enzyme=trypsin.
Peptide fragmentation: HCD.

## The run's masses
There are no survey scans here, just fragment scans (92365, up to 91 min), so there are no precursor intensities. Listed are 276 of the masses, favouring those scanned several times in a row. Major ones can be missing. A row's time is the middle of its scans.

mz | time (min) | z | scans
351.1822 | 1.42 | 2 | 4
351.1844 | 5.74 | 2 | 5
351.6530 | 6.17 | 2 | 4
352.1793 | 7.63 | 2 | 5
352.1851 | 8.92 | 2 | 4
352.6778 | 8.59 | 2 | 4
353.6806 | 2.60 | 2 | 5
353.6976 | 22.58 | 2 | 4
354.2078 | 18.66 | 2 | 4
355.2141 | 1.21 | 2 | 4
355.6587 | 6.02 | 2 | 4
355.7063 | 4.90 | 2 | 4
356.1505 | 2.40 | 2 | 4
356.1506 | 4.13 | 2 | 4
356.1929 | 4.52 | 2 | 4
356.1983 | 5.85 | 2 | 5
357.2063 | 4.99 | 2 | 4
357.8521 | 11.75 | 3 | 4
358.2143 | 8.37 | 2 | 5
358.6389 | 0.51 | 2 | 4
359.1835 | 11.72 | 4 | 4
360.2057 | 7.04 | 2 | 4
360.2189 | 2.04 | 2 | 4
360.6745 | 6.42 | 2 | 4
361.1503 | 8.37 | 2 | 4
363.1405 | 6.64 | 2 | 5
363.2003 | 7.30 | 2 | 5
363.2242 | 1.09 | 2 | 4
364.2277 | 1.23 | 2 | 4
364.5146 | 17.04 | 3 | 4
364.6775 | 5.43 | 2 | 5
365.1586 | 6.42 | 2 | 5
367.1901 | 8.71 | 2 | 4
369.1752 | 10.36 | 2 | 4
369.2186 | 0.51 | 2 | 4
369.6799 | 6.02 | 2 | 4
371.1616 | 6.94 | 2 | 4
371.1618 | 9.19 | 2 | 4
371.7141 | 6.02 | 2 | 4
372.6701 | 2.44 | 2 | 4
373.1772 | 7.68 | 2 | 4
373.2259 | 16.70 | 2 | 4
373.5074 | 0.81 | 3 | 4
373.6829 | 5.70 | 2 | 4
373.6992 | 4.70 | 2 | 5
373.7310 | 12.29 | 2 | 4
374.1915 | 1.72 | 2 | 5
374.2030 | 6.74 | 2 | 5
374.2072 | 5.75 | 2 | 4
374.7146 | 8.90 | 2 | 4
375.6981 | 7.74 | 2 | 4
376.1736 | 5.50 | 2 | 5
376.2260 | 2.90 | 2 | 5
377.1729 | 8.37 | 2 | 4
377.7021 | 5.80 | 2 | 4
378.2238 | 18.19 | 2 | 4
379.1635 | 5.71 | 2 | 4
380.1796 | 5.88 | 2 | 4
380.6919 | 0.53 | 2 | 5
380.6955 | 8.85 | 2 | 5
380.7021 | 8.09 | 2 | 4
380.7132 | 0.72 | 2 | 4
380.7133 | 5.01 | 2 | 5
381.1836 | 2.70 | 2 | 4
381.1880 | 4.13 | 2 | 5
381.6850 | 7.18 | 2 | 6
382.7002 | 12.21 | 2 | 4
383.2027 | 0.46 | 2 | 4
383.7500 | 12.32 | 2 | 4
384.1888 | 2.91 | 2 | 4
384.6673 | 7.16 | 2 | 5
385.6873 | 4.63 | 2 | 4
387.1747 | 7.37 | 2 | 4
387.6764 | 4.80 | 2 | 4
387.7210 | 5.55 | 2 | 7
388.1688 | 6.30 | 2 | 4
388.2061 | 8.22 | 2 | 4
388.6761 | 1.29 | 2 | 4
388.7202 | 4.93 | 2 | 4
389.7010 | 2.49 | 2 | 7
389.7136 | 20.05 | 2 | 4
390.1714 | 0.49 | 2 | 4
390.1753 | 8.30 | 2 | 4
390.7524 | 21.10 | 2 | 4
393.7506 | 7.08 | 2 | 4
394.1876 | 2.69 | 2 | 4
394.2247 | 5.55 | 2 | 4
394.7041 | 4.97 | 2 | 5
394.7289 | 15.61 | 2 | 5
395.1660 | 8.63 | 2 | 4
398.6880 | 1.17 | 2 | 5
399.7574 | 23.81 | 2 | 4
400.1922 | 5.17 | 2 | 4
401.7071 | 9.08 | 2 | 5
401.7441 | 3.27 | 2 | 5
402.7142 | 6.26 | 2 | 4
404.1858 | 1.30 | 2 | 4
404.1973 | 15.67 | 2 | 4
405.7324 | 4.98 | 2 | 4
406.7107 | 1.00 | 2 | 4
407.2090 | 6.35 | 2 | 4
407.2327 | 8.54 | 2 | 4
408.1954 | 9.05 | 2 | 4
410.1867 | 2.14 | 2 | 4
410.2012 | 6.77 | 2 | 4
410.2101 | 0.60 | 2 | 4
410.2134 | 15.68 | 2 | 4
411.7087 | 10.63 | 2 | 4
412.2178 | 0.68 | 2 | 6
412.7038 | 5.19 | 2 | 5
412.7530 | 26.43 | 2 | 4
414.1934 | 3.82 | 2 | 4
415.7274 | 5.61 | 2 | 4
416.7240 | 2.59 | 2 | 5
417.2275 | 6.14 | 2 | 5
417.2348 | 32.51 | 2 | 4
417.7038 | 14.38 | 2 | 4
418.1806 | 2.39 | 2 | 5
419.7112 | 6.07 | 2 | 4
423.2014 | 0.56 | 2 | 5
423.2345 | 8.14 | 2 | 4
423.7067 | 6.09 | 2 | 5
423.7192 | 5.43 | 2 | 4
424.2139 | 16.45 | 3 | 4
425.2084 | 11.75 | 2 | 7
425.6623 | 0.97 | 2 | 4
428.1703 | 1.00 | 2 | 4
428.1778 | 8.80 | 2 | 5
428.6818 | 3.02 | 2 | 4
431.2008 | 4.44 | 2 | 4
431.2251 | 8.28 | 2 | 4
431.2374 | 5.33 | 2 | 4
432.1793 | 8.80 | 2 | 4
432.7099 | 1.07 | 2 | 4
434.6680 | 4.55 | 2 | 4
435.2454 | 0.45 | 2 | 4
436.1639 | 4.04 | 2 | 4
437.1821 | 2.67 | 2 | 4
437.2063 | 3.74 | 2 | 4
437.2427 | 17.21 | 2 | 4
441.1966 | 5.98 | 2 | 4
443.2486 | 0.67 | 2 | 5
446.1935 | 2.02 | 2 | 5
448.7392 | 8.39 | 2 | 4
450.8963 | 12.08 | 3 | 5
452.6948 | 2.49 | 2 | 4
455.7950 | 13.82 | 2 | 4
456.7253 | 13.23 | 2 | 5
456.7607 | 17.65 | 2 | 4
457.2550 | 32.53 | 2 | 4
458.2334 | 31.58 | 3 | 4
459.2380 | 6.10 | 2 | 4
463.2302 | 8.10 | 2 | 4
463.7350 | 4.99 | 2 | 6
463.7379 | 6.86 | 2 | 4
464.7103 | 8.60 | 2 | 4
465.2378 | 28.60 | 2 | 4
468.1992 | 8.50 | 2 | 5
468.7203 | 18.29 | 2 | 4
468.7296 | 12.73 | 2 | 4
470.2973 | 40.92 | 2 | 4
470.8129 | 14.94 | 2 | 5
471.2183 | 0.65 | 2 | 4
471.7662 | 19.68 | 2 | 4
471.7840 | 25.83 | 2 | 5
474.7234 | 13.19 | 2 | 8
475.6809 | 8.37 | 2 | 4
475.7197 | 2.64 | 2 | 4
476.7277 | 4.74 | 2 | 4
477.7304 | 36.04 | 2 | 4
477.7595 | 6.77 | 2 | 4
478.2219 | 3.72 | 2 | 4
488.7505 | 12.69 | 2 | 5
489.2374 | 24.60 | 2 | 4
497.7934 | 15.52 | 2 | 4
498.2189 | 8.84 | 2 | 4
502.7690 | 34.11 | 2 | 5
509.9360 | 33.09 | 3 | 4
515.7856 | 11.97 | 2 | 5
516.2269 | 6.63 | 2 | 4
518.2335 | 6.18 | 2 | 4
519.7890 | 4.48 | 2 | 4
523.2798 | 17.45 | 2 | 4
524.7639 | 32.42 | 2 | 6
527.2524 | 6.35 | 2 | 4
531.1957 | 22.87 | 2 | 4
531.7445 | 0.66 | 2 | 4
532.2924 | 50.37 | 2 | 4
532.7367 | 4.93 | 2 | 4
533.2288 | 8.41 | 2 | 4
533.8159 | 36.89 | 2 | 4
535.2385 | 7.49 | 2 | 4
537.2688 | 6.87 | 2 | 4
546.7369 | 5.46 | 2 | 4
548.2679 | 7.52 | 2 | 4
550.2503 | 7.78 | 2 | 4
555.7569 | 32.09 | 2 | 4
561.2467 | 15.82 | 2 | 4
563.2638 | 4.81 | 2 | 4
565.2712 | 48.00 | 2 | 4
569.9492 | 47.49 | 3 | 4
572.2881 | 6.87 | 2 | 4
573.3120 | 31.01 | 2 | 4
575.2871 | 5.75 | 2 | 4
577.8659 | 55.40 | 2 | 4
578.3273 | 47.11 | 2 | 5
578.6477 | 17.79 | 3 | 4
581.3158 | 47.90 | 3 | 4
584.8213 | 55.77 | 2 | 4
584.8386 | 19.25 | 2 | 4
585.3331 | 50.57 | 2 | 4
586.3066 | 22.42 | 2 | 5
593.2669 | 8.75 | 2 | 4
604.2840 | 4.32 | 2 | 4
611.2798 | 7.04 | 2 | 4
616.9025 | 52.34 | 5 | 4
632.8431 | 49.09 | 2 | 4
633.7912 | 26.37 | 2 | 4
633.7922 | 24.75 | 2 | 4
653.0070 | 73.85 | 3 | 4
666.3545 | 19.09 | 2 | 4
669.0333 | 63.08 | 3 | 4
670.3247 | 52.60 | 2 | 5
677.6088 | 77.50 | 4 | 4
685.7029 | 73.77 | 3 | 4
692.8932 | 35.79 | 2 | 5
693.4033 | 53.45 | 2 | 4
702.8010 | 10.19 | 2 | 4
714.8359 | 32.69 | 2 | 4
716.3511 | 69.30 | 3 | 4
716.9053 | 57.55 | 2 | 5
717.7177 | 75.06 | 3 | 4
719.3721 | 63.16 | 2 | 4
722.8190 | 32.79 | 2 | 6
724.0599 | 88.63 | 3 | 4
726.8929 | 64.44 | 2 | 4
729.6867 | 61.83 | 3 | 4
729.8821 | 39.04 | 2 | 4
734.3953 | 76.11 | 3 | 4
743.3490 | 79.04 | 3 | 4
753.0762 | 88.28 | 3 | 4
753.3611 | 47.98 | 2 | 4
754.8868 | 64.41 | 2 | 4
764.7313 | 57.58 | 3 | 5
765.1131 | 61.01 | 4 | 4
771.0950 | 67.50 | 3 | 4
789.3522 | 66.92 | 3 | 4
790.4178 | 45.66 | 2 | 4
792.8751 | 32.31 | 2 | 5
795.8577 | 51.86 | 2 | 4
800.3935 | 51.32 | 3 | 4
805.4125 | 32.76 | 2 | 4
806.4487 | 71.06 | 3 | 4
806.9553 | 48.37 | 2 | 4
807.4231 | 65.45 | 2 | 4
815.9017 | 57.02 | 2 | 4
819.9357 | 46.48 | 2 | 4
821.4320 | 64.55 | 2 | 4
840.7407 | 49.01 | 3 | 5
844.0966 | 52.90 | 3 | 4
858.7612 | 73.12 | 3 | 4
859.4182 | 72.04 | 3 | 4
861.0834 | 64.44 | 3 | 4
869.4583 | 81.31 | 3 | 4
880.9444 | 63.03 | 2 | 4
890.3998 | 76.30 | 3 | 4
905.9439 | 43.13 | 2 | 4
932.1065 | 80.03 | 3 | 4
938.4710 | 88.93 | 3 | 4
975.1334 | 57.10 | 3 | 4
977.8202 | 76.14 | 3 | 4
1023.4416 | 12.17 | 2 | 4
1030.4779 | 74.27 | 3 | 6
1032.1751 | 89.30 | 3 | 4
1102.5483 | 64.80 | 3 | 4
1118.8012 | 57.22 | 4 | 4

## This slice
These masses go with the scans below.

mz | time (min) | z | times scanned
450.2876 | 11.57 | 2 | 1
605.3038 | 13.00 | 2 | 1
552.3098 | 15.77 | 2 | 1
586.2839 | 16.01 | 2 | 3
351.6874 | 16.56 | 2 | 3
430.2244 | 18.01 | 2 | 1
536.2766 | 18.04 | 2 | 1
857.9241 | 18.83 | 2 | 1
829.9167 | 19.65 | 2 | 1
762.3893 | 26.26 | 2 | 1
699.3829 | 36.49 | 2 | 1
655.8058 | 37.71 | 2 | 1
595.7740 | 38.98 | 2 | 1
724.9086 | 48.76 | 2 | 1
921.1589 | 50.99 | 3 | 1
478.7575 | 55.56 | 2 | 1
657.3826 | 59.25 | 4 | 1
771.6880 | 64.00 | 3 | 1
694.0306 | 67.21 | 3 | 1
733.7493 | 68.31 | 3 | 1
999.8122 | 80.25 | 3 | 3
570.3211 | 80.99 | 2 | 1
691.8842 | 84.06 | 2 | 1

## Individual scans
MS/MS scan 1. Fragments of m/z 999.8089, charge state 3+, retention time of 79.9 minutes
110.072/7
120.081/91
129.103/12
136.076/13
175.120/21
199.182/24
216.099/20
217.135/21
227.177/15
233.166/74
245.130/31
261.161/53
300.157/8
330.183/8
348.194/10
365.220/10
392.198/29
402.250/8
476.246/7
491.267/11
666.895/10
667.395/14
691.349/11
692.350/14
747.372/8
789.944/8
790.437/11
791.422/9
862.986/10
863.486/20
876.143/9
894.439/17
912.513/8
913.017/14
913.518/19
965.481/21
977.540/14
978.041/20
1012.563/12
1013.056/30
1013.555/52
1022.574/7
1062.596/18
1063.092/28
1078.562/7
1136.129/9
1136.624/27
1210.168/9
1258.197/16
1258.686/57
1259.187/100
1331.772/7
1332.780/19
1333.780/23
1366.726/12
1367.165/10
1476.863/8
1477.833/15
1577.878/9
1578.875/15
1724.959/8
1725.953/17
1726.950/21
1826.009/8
Peak identities: 110.072 (immonium H), 120.081 (immonium F), 136.076 (immonium Y), 175.120 (y1), 199.182 (a2), 227.177 (b2), 402.250 (y4), 747.372 (y7), 894.439 (y8), 965.481 (y9), 1078.562 (y10)
Candidates: {"LIAFYDDNHISIDGDTEIAFTEDVGAR": "good"}

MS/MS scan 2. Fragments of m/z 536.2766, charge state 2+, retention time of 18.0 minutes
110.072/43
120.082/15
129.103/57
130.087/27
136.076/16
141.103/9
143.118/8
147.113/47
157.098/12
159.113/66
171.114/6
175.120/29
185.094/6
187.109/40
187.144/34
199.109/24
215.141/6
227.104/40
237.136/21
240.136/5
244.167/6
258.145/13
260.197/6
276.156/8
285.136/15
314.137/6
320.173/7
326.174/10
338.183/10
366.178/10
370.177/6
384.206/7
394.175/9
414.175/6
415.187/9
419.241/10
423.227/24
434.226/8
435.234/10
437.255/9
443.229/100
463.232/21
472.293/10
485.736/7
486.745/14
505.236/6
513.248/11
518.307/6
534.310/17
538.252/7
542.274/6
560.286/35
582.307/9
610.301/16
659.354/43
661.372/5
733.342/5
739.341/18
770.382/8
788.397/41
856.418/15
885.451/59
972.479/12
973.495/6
Peak identities: 110.072 (immonium H), 120.082 (immonium F), 129.103 (y1-18), 130.087 (y1-17), 147.113 (y1), 157.098 (int SP-28), 159.113 (a2), 185.094 (int SP), 187.109 (b2), 199.109 (int PE-28), 227.104 (int PE), 237.136 (int VH), 258.145 (y2-18), 276.156 (y2), 285.136 (int HF), 314.137 (int SPE), 326.174 (int PEV), 366.178 (int EVH), 384.206 (int VHF), 423.227 (y3), 434.226 (y7-18(2+)), 443.229 (y7(2+)), 463.232 (int PEVH), 486.745 (y8(2+)), 513.248 (int EVHF), 542.274 (y4-18), 560.286 (y4), 610.301 (int PEVHF), 659.354 (y5), 739.341 (int PEVHFE), 770.382 (y6-18), 788.397 (y6), 885.451 (y7), 972.479 (y8)
Candidates: {"VSPEVHFEK": "firm"}

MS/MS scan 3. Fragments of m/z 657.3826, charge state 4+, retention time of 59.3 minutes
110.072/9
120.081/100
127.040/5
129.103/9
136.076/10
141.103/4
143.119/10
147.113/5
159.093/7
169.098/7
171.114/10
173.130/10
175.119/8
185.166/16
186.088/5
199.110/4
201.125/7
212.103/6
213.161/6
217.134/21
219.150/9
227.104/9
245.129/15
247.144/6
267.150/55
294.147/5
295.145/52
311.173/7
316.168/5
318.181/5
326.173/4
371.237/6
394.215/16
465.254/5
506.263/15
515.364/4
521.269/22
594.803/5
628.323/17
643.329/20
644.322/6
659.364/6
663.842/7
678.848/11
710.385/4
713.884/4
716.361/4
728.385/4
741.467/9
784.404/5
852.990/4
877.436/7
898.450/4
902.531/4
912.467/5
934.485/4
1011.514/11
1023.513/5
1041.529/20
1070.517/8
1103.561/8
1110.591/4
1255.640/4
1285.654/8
Peak identities: 110.072 (immonium H), 175.119 (y1), 212.103 (b2), 294.147 (b3-17), 311.173 (b3), 371.237 (y6(2+)), 515.364 (y4), 710.385 (b8), 741.467 (y6), 852.990 (y15(2+)), 902.531 (y16(2+))
Candidates: {"NPVVASAALVSGIHLLQTNPEIVKR": "good"}

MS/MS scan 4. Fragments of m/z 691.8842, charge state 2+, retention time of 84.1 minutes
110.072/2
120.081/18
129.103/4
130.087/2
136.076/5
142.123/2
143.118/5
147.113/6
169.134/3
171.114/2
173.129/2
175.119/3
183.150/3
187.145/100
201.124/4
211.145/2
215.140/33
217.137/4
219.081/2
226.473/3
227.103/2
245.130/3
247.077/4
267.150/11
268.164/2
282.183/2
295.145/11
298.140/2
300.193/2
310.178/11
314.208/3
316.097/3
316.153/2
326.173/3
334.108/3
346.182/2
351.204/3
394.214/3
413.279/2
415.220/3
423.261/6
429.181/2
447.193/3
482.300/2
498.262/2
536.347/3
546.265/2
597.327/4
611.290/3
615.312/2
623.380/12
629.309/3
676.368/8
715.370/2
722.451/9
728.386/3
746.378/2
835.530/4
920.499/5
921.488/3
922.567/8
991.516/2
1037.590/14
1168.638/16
Peak identities: 129.103 (y1-18), 130.087 (y1-17), 136.076 (immonium Y), 147.113 (y1), 173.129 (int SL-28), 187.145 (a2), 201.124 (int SL), 215.140 (b2), 219.081 (int MD-28), 247.077 (int MD), 282.183 (int SLV-18), 298.140 (int DSL-18), 300.193 (int SLV), 310.178 (y2), 314.208 (int SLI), 316.097 (int MDS-18), 316.153 (int DSL), 334.108 (int MDS), 346.182 (b3), 413.279 (int LVSL), 415.220 (int DSLV), 423.261 (y3), 447.193 (int LMDS), 536.347 (y4), 623.380 (y5), 722.451 (y6), 835.530 (y7), 922.567 (y8), 1037.590 (y9), 1168.638 (y10)
Candidates: {"TLMDSLVSLIYK": "firm"}

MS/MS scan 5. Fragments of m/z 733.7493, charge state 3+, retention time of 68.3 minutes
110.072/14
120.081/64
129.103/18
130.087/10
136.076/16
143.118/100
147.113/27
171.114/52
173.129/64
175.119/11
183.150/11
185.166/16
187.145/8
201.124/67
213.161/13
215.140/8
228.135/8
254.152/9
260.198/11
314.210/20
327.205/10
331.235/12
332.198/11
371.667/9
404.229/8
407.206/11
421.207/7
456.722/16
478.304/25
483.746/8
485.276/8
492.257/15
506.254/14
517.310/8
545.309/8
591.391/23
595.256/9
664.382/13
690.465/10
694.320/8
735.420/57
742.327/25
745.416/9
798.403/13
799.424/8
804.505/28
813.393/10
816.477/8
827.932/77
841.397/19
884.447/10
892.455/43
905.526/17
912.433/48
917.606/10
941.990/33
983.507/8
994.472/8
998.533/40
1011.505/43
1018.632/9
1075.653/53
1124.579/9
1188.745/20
Peak identities: 110.072 (immonium H), 120.081 (immonium F), 129.103 (y1-18), 130.087 (y1-17), 143.118 (a2), 147.113 (y1), 171.114 (b2), 185.166 (int VI-28), 187.145 (int TL-28), 213.161 (int VI), 215.140 (int TL), 228.135 (int LN), 260.198 (y2), 314.210 (y3-17), 327.205 (int NVI), 331.235 (y3), 332.198 (int LFA), 456.722 (b8(2+)), 478.304 (y4), 506.254 (b9(2+)), 591.391 (y5), 690.465 (y6), 798.403 (b7), 804.505 (y7), 884.447 (a8), 912.433 (b8), 983.507 (a9), 994.472 (b9-17), 1011.505 (b9), 1018.632 (y9), 1075.653 (y10), 1124.579 (b10), 1188.745 (y11)
Candidates: {"AVFTQHNNVIGTLNVLFAIK": "firm"}

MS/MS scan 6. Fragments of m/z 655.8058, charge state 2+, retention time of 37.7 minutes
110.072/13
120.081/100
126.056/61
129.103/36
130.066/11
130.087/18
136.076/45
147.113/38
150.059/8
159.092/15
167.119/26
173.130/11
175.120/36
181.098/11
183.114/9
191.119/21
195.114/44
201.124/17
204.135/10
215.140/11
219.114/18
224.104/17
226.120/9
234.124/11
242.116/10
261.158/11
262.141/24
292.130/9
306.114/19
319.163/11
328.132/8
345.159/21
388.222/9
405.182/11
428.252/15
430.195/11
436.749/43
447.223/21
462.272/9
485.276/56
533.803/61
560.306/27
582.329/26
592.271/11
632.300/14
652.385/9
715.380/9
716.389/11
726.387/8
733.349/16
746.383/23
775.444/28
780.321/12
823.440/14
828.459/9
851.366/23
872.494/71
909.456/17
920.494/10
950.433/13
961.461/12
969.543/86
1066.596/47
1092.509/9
Peak identities: 120.081 (immonium F), 129.103 (y1-18), 130.087 (y1-17), 147.113 (y1), 191.119 (a2), 219.114 (b2), 262.141 (y2), 430.195 (y4-17), 447.223 (y4), 632.300 (y6), 733.349 (y7), 961.461 (y9), 1092.509 (y10)
Candidates: {"FAMDLTGQGQDK": "firm"}

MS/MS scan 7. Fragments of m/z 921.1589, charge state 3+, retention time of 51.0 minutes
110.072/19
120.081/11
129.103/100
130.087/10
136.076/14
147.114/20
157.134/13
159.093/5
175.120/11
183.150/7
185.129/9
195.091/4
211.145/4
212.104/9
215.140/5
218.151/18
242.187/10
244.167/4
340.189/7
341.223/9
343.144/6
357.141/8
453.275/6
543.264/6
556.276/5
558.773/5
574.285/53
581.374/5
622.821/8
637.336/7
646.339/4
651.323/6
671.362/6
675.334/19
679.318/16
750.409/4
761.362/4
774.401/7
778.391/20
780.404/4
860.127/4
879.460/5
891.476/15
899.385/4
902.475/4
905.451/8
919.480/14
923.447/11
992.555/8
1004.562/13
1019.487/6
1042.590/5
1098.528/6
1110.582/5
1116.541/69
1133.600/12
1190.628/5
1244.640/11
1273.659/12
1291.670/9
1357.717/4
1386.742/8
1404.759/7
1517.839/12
Peak identities: 110.072 (immonium H), 129.103 (y1-18), 130.087 (y1-17), 147.114 (y1), 157.134 (a2), 185.129 (b2), 212.104 (int PN), 215.140 (int TL), 218.151 (y2), 242.187 (int LK), 343.144 (int PNM), 357.141 (int PGSD), 543.264 (int PNMVT), 556.276 (y6-18), 558.773 (y11(2+)), 574.285 (y6), 622.821 (y12(2+)), 637.336 (b12-18(2+)), 646.339 (b12(2+)), 651.323 (a6), 675.334 (y7), 679.318 (b6), 750.409 (b14-18(2+)), 761.362 (b7-17), 774.401 (y8), 778.391 (b7), 879.460 (y17(2+)), 891.476 (b8), 905.451 (y9), 992.555 (y19(2+)), 1004.562 (b9), 1019.487 (y10), 1098.528 (y11-18), 1116.541 (y11), 1133.600 (b10), 1190.628 (b11), 1244.640 (y12), 1273.659 (b12-18), 1291.670 (b12), 1357.717 (y13), 1386.742 (b13-18), 1404.759 (b13), 1517.839 (b14)
Candidates: {"ALNDQHVLLEGTLLKPNMVTPGSDAK": "firm"}

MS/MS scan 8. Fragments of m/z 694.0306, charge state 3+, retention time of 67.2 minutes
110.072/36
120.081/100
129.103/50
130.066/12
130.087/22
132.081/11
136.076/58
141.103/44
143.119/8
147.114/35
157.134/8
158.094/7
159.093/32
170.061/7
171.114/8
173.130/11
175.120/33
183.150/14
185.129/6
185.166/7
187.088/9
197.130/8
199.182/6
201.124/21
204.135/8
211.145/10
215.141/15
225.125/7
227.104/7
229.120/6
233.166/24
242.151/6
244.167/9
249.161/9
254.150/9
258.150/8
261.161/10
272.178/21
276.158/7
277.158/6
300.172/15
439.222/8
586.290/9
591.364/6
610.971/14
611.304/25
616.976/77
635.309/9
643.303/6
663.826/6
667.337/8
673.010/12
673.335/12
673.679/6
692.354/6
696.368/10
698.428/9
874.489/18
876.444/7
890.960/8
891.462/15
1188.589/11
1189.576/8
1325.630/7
Peak identities: 110.072 (immonium H), 120.081 (immonium F), 129.103 (y1-18), 130.066 (y2-17(2+)), 130.087 (y1-17), 136.076 (immonium Y), 147.114 (y1), 157.134 (int AL-28), 159.093 (immonium W), 173.130 (int LS-28), 185.129 (int AL), 201.124 (int LS), 258.150 (y2-18), 272.178 (a2), 276.158 (y2), 300.172 (b2), 439.222 (y3), 586.290 (y4), 667.337 (y5-18), 874.489 (b8-18), 890.960 (y16(2+)), 891.462 (y16(2+) 13C), 1188.589 (y10), 1325.630 (y11)
Candidates: {"LWALSLAHSELSSVFYEK": "good"}

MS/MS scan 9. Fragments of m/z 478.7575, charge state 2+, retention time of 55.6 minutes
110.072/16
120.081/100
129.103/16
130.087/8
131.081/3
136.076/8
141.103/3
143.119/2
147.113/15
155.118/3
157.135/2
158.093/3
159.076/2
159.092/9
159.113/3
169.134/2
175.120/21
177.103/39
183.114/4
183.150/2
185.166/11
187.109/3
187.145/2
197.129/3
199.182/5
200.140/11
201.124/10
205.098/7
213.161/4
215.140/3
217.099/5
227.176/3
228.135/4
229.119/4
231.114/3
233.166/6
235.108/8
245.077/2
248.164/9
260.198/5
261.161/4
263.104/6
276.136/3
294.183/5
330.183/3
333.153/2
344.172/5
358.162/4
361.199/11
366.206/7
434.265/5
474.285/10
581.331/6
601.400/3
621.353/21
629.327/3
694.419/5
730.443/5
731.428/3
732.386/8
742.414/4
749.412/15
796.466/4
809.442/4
Peak identities: 120.081 (immonium F), 129.103 (y1-18), 130.087 (y1-17), 147.113 (y1), 235.108 (a2), 248.164 (y2), 263.104 (b2), 434.265 (y4), 581.331 (y5), 694.419 (y6), 809.442 (y7)
Candidates: {"FDLFSVTK": "firm"}

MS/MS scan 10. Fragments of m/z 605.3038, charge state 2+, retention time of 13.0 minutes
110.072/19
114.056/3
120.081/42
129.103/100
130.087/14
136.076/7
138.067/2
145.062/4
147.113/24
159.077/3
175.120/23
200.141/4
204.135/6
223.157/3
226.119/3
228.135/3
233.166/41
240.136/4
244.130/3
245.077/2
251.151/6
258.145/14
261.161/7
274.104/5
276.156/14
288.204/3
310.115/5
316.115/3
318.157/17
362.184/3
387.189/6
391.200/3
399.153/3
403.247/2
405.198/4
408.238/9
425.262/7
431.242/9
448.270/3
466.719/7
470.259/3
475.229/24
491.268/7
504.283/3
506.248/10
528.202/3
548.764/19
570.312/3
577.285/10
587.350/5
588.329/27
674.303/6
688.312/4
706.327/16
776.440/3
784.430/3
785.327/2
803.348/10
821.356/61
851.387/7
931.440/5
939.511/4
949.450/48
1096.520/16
Peak identities: 120.081 (immonium F), 129.103 (y1-18), 130.087 (y1-17), 147.113 (y1), 233.166 (a2), 244.130 (int KD), 245.077 (int DE), 258.145 (y2-18), 261.161 (b2), 276.156 (y2), 316.115 (int DEA), 387.189 (y3-18), 391.200 (int FKD), 405.198 (y3), 466.719 (y8-17(2+)), 475.229 (y8(2+)), 504.283 (b4), 506.248 (y4), 548.764 (y9(2+)), 577.285 (y5), 688.312 (y6-18), 706.327 (y6), 803.348 (y7-18), 821.356 (y7), 931.440 (y8-18), 949.450 (y8), 1096.520 (y9)
Candidates: {"IFKDEATEEK": "fair", "LFKDEATEEK": "speculative"}
The I/L forms fit the peaks equally well.

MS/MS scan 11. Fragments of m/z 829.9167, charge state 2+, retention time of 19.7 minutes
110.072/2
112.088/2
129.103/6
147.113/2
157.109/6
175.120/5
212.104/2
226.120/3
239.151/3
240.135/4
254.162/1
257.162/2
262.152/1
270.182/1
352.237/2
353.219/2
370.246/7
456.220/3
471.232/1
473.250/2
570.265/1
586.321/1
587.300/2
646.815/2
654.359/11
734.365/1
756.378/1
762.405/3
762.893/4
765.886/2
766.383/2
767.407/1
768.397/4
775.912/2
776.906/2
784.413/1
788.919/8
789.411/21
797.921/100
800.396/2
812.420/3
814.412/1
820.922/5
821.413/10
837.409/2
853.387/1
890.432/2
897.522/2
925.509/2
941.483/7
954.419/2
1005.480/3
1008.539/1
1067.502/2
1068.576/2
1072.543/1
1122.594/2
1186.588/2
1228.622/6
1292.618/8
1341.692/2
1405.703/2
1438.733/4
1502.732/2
Peak identities: 112.088 (immonium R-17), 157.109 (y1-18), 175.120 (y1), 254.162 (b2), 262.152 (y2), 456.220 (y4-17), 473.250 (y4), 570.265 (y5-17), 587.300 (y5), 654.359 (b6), 797.921 (precursor-64(2+)), 812.420 (b8), 820.922 (precursor-18(2+)), 821.413 (precursor-17(2+)), 897.522 (a9), 925.509 (b9), 941.483 (y9-64), 1005.480 (y9), 1072.543 (b10), 1122.594 (b11-64), 1186.588 (b11), 1438.733 (y14-64), 1502.732 (y14)
Candidates: {"RPITADSALM[Oxidation]NPNSR": "tentative", "RPITADSAIM[Oxidation]NPNSR": "tentative"}
The I/L forms fit the peaks equally well.

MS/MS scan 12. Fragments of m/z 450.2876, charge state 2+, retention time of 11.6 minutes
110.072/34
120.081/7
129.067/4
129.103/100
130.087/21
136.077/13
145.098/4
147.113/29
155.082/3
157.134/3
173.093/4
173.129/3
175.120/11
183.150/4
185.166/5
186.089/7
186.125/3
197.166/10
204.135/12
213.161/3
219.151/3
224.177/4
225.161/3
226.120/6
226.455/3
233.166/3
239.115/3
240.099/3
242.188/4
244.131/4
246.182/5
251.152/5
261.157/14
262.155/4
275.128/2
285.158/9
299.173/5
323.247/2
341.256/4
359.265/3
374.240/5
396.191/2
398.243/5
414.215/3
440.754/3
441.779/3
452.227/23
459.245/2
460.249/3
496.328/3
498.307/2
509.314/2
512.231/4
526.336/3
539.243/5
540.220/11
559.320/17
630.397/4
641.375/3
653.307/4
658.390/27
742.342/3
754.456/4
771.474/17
Peak identities: 129.103 (y1-18), 130.087 (y1-17), 147.113 (y1), 224.177 (b2-18), 225.161 (b2-17), 242.188 (b2), 244.131 (y2-17), 261.157 (y2), 285.158 (int VGQ), 299.173 (int GQL), 323.247 (b3-18), 341.256 (b3), 374.240 (y3), 398.243 (int LVGQ), 441.779 (precursor-17(2+)), 509.314 (b5-17), 526.336 (b5), 559.320 (y5), 658.390 (y6), 771.474 (y7)
Candidates: {"KLVGQLNK": "firm"}

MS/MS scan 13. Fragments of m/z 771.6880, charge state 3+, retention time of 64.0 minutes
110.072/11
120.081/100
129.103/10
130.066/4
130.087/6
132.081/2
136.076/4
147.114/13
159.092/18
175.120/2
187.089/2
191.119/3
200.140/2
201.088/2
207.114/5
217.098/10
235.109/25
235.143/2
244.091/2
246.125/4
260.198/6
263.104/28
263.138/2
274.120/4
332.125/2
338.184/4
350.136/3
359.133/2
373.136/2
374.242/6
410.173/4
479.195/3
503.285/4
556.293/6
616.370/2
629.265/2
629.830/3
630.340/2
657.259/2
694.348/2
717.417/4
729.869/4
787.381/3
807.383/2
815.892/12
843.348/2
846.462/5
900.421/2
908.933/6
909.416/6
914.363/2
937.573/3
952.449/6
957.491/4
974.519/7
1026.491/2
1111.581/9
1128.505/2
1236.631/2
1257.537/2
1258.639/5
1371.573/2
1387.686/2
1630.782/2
Peak identities: 110.072 (immonium H), 120.081 (immonium F), 129.103 (y1-18), 130.087 (y1-17), 147.114 (y1), 159.092 (immonium W), 201.088 (int AE), 235.109 (a2), 246.125 (int SW-28), 260.198 (y2), 263.104 (b2), 274.120 (int SW), 332.125 (int DFS-18), 350.136 (int DFS), 373.136 (int GDAE), 374.242 (y3), 410.173 (b3), 479.195 (b4-18), 503.285 (y4), 556.293 (y9(2+)), 616.370 (y5), 629.830 (y10(2+)), 694.348 (y11(2+)), 717.417 (y6), 729.869 (y12(2+)), 787.381 (y13(2+)), 807.383 (y14-17(2+)), 815.892 (y14(2+)), 846.462 (y7), 900.421 (y15-17(2+)), 908.933 (y15(2+)), 952.449 (y16(2+)), 957.491 (y8-17), 974.519 (y8), 1111.581 (y9), 1258.639 (y10), 1387.686 (y11), 1630.782 (y14)
Candidates: {"FDFSWGDAEFHQETLENLK": "firm"}

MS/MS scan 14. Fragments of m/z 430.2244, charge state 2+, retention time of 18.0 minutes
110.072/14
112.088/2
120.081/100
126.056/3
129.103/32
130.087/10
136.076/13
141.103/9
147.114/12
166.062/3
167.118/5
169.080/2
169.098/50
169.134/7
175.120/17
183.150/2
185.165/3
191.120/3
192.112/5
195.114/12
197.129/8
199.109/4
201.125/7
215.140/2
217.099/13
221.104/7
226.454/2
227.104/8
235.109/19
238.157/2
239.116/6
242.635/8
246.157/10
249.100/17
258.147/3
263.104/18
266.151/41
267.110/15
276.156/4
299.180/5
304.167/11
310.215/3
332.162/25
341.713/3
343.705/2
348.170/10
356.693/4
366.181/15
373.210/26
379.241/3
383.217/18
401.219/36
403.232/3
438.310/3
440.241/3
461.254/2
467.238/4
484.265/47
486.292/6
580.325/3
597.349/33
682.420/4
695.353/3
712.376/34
Peak identities: 110.072 (immonium H), 112.088 (immonium R-17), 120.081 (immonium F), 175.120 (y1), 197.129 (int IT-18), 215.140 (int IT), 221.104 (int TH-18), 235.109 (a2), 239.116 (int TH), 242.635 (y4(2+)), 246.157 (y2), 263.104 (b2), 299.180 (y5(2+)), 356.693 (y6(2+)), 383.217 (y3), 467.238 (y4-17), 484.265 (y4), 580.325 (y5-17), 597.349 (y5), 695.353 (y6-17), 712.376 (y6)
Candidates: {"FDITHAR": "firm"}

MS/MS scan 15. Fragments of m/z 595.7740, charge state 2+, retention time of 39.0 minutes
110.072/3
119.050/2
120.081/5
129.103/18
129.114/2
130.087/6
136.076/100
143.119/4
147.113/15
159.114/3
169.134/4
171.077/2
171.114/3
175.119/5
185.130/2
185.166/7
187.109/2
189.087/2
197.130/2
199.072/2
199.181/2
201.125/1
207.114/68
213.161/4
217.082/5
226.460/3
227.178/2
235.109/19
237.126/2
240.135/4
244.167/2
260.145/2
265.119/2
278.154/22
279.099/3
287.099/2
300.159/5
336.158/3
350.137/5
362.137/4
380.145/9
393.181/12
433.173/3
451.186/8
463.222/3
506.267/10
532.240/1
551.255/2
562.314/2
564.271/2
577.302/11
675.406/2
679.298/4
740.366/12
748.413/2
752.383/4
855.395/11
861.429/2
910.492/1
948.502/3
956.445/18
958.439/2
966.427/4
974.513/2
Peak identities: 129.103 (y1-18), 130.087 (y1-17), 136.076 (immonium Y), 147.113 (y1), 185.130 (int AL), 189.087 (int TD-28), 199.072 (int TD-18), 207.114 (a2), 217.082 (int TD), 235.109 (b2), 237.126 (int YT-28), 260.145 (y2-18), 265.119 (int YT), 278.154 (y2), 279.099 (int DY), 300.159 (int ALD), 336.158 (b3), 350.137 (int DYA), 362.137 (int YTD-18), 380.145 (int YTD), 393.181 (y3), 433.173 (b4-18), 451.186 (b4), 463.222 (int DYAL), 506.267 (y4), 551.255 (y9-18(2+)), 577.302 (y5), 740.366 (y6), 855.395 (y7), 956.445 (y8)
Candidates: {"AYTDYALDMK": "firm"}

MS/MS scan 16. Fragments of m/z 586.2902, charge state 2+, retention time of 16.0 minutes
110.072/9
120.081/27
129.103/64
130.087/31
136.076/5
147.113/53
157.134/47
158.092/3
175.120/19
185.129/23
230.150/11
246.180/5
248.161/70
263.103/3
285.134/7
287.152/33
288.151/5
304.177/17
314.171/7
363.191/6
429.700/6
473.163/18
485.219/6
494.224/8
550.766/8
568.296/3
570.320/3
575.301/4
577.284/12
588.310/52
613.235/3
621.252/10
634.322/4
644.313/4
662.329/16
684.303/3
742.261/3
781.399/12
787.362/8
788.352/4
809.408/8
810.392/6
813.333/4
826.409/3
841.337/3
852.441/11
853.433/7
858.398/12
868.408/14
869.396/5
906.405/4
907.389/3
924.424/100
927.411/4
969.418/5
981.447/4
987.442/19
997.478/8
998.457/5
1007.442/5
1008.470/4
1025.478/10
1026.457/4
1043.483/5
Peak identities: 120.081 (immonium F), 129.103 (y1-18), 130.087 (y1-17), 147.113 (y1), 230.150 (y2-18), 248.161 (y2), 263.103 (int FD), 287.152 (b2-17), 288.151 (b5(2+)), 304.177 (b2), 363.191 (y3), 575.301 (b5), 577.284 (precursor-18(2+)), 621.252 (int PSSSFD), 644.313 (b6-18), 662.329 (b6), 868.408 (y8), 906.405 (b8-18), 907.389 (b8-17), 924.424 (b8), 997.478 (a9), 1025.478 (b9)
Candidates: {"FRPSSSFDTK": "firm"}

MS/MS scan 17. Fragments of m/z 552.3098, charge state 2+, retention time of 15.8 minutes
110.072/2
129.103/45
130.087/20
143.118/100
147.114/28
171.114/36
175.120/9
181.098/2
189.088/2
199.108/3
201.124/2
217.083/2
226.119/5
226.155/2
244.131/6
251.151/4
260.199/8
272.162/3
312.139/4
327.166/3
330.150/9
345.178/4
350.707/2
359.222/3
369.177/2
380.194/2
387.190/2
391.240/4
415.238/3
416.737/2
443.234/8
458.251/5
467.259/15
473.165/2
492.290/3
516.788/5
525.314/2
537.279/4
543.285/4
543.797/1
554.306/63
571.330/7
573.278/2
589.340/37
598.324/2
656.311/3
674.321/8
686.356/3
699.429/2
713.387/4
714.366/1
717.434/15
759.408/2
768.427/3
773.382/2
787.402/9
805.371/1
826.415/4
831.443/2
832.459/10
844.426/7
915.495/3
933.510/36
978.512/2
Peak identities: 129.103 (y1-18), 130.087 (y1-17), 143.118 (a2), 147.114 (y1), 171.114 (b2), 181.098 (int PT-18), 189.088 (int TD-28), 199.108 (int PT), 217.083 (int TD), 226.155 (y2-18), 272.162 (b3), 350.707 (y6-17(2+)), 359.222 (y6(2+)), 369.177 (b4-18), 387.190 (b4), 391.240 (y3), 416.737 (y7(2+)), 458.251 (y8-18(2+)), 467.259 (y8(2+)), 543.797 (precursor-17(2+)), 571.330 (int PTKFP), 699.429 (y6-18), 713.387 (b7), 717.434 (y6), 832.459 (y7), 915.495 (y8-18), 933.510 (y8)
Candidates: {"GITDPTKFPK": "fair"}

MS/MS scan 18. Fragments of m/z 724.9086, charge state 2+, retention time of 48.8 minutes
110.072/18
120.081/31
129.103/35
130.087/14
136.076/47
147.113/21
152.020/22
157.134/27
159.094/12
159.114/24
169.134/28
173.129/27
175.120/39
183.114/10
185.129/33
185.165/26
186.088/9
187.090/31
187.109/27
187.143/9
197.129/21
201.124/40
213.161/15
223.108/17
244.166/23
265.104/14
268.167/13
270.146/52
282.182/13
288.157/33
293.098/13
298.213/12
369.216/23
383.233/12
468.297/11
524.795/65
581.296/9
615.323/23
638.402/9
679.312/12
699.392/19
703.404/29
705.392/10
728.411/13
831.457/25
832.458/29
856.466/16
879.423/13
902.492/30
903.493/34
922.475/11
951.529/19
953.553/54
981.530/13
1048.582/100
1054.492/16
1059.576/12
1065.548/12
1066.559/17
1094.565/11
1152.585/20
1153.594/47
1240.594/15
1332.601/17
Peak identities: 159.114 (a2), 175.120 (y1), 187.109 (b2), 268.167 (int GIP), 270.146 (b3-18), 288.157 (b3), 383.233 (b4-18), 468.297 (y4), 524.795 (y10(2+)), 581.296 (int PPSEGI), 638.402 (y6), 951.529 (y9), 981.530 (b10), 1048.582 (y10)
Candidates: {"SVTLPPSEGIPVPR": "firm"}

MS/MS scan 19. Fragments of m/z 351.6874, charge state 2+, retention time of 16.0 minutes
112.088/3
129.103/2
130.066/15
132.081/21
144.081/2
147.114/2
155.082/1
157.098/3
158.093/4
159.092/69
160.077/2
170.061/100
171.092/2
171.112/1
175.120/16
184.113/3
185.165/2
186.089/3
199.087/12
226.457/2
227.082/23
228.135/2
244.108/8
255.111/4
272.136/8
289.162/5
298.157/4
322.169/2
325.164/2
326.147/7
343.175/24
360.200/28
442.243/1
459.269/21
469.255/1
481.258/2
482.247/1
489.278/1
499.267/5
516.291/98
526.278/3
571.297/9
Peak identities: no ion series assigned
Candidates: unknown

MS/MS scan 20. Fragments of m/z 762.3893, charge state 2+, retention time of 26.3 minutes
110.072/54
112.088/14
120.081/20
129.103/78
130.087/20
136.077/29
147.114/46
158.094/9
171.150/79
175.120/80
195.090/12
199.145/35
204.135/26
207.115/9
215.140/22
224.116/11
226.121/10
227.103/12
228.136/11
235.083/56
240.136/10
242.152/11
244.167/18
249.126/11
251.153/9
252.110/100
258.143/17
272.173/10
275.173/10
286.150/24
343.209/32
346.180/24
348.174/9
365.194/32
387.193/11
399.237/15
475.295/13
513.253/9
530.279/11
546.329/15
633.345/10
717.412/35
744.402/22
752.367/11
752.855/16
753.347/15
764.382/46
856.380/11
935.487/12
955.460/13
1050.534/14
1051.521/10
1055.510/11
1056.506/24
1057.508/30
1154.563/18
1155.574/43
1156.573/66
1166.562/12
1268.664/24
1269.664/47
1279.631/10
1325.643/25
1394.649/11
Peak identities: 120.081 (immonium F), 129.103 (y1-18), 130.087 (y1-17), 147.114 (y1), 171.150 (a2), 199.145 (b2), 258.143 (y2-17), 275.173 (y2), 475.295 (y4), 546.329 (y5), 935.487 (y8), 1050.534 (y9), 1325.643 (y12)
Candidates: {"VVSSTDNFQATVQK": "firm"}

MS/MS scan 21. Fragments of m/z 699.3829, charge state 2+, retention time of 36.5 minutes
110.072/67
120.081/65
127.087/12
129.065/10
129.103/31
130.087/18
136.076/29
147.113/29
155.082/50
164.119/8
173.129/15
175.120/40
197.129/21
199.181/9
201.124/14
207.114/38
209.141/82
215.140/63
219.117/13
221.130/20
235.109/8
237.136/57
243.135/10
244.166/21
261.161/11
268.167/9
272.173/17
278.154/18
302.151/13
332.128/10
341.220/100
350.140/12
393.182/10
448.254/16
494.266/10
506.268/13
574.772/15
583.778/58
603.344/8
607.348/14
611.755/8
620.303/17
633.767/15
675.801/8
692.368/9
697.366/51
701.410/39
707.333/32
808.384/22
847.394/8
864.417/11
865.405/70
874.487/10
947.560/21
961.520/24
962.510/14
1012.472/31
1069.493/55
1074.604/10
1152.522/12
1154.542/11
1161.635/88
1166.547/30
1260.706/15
Peak identities: 110.072 (immonium H), 175.120 (y1), 209.141 (a2), 237.136 (b2), 874.487 (y8), 961.520 (y9), 1074.604 (y10), 1161.635 (y11), 1260.706 (y12)
Candidates: {"HVSISSALTPMVR": "firm"}

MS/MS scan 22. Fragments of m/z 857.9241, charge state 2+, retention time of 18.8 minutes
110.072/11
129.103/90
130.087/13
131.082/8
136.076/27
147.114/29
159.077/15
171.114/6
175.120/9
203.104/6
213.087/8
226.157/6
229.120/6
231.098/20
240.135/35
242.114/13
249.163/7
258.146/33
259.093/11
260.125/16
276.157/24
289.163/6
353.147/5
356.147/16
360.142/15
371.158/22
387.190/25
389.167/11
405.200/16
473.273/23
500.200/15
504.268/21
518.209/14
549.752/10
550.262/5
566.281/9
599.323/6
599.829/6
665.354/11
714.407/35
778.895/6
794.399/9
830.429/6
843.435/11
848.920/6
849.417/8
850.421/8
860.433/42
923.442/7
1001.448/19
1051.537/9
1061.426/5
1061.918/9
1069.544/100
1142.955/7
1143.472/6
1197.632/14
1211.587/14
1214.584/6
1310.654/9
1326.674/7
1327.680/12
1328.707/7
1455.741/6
Peak identities: 129.103 (y1-18), 130.087 (y1-17), 131.082 (a2), 147.114 (y1), 159.077 (b2), 203.104 (int TE-28), 213.087 (int TE-18), 226.157 (int KP), 229.120 (int VE), 231.098 (int TE), 242.114 (b3-18), 258.146 (y2-18), 259.093 (int EE), 260.125 (b3), 276.157 (y2), 356.147 (int PEE), 360.142 (int TEE), 371.158 (b4-18), 387.190 (y3-18), 389.167 (b4), 405.200 (y3), 500.200 (b5-18), 504.268 (y4), 518.209 (b5), 549.752 (b10(2+)), 566.281 (int PEEPI), 599.323 (y10(2+)), 599.829 (y10(2+) 13C), 665.354 (int PEEPIV), 714.407 (y6), 778.895 (y13(2+)), 848.920 (precursor-18(2+)), 849.417 (precursor-17(2+)), 1001.448 (b9), 1051.537 (y9-18), 1069.544 (y9), 1197.632 (y10), 1211.587 (b11), 1310.654 (b12), 1326.674 (y11), 1455.741 (y12)
Candidates: {"SATEEKPEEPIVEEK": "firm"}

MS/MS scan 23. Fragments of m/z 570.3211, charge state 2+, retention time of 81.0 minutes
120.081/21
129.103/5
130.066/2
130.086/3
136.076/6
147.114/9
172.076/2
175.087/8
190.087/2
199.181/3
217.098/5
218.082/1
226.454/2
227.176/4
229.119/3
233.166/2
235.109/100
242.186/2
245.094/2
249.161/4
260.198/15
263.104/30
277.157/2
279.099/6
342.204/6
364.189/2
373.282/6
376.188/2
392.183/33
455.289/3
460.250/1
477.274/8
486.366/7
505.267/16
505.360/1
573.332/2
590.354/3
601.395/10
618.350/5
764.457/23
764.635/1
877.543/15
Peak identities: 120.081 (immonium F), 129.103 (y1-18), 130.086 (y1-17), 136.076 (immonium Y), 147.114 (y1), 199.181 (int LI-28), 227.176 (int LI), 229.119 (int DL), 235.109 (a2), 242.186 (y2-18), 245.094 (b2-18), 249.161 (int LY-28), 260.198 (y2), 263.104 (b2), 277.157 (int LY), 279.099 (int YD), 342.204 (int DLI), 373.282 (y3), 376.188 (b3), 392.183 (int LYD), 455.289 (int DLIL), 486.366 (y4), 505.267 (int LYDL), 601.395 (y5), 764.457 (y6), 877.543 (y7)
Candidates: {"DFLYDLILK": "firm"}

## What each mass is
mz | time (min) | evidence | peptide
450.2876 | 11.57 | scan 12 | KLVGQLNK
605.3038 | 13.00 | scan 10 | IFKDEATEEK (I or L uncertain)
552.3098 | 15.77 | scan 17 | GITDPTKFPK (uncertain)
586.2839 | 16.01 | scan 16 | FRPSSSFDTK
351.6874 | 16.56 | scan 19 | unknown
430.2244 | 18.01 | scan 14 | FDITHAR
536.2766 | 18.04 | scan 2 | VSPEVHFEK
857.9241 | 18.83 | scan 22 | SATEEKPEEPIVEEK
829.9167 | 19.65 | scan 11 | RPITADSALM[Oxidation]NPNSR (I or L uncertain)
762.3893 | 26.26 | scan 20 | VVSSTDNFQATVQK
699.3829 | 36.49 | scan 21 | HVSISSALTPMVR
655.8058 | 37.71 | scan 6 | FAMDLTGQGQDK
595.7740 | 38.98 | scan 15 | AYTDYALDMK
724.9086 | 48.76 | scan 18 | SVTLPPSEGIPVPR
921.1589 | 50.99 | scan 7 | ALNDQHVLLEGTLLKPNMVTPGSDAK
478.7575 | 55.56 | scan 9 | FDLFSVTK
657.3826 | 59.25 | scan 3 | NPVVASAALVSGIHLLQTNPEIVKR
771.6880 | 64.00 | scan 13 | FDFSWGDAEFHQETLENLK
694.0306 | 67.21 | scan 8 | LWALSLAHSELSSVFYEK
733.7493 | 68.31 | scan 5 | AVFTQHNNVIGTLNVLFAIK
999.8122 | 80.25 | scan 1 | LIAFYDDNHISIDGDTEIAFTEDVGAR
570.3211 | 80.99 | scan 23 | DFLYDLILK
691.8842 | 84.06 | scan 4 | TLMDSLVSLIYK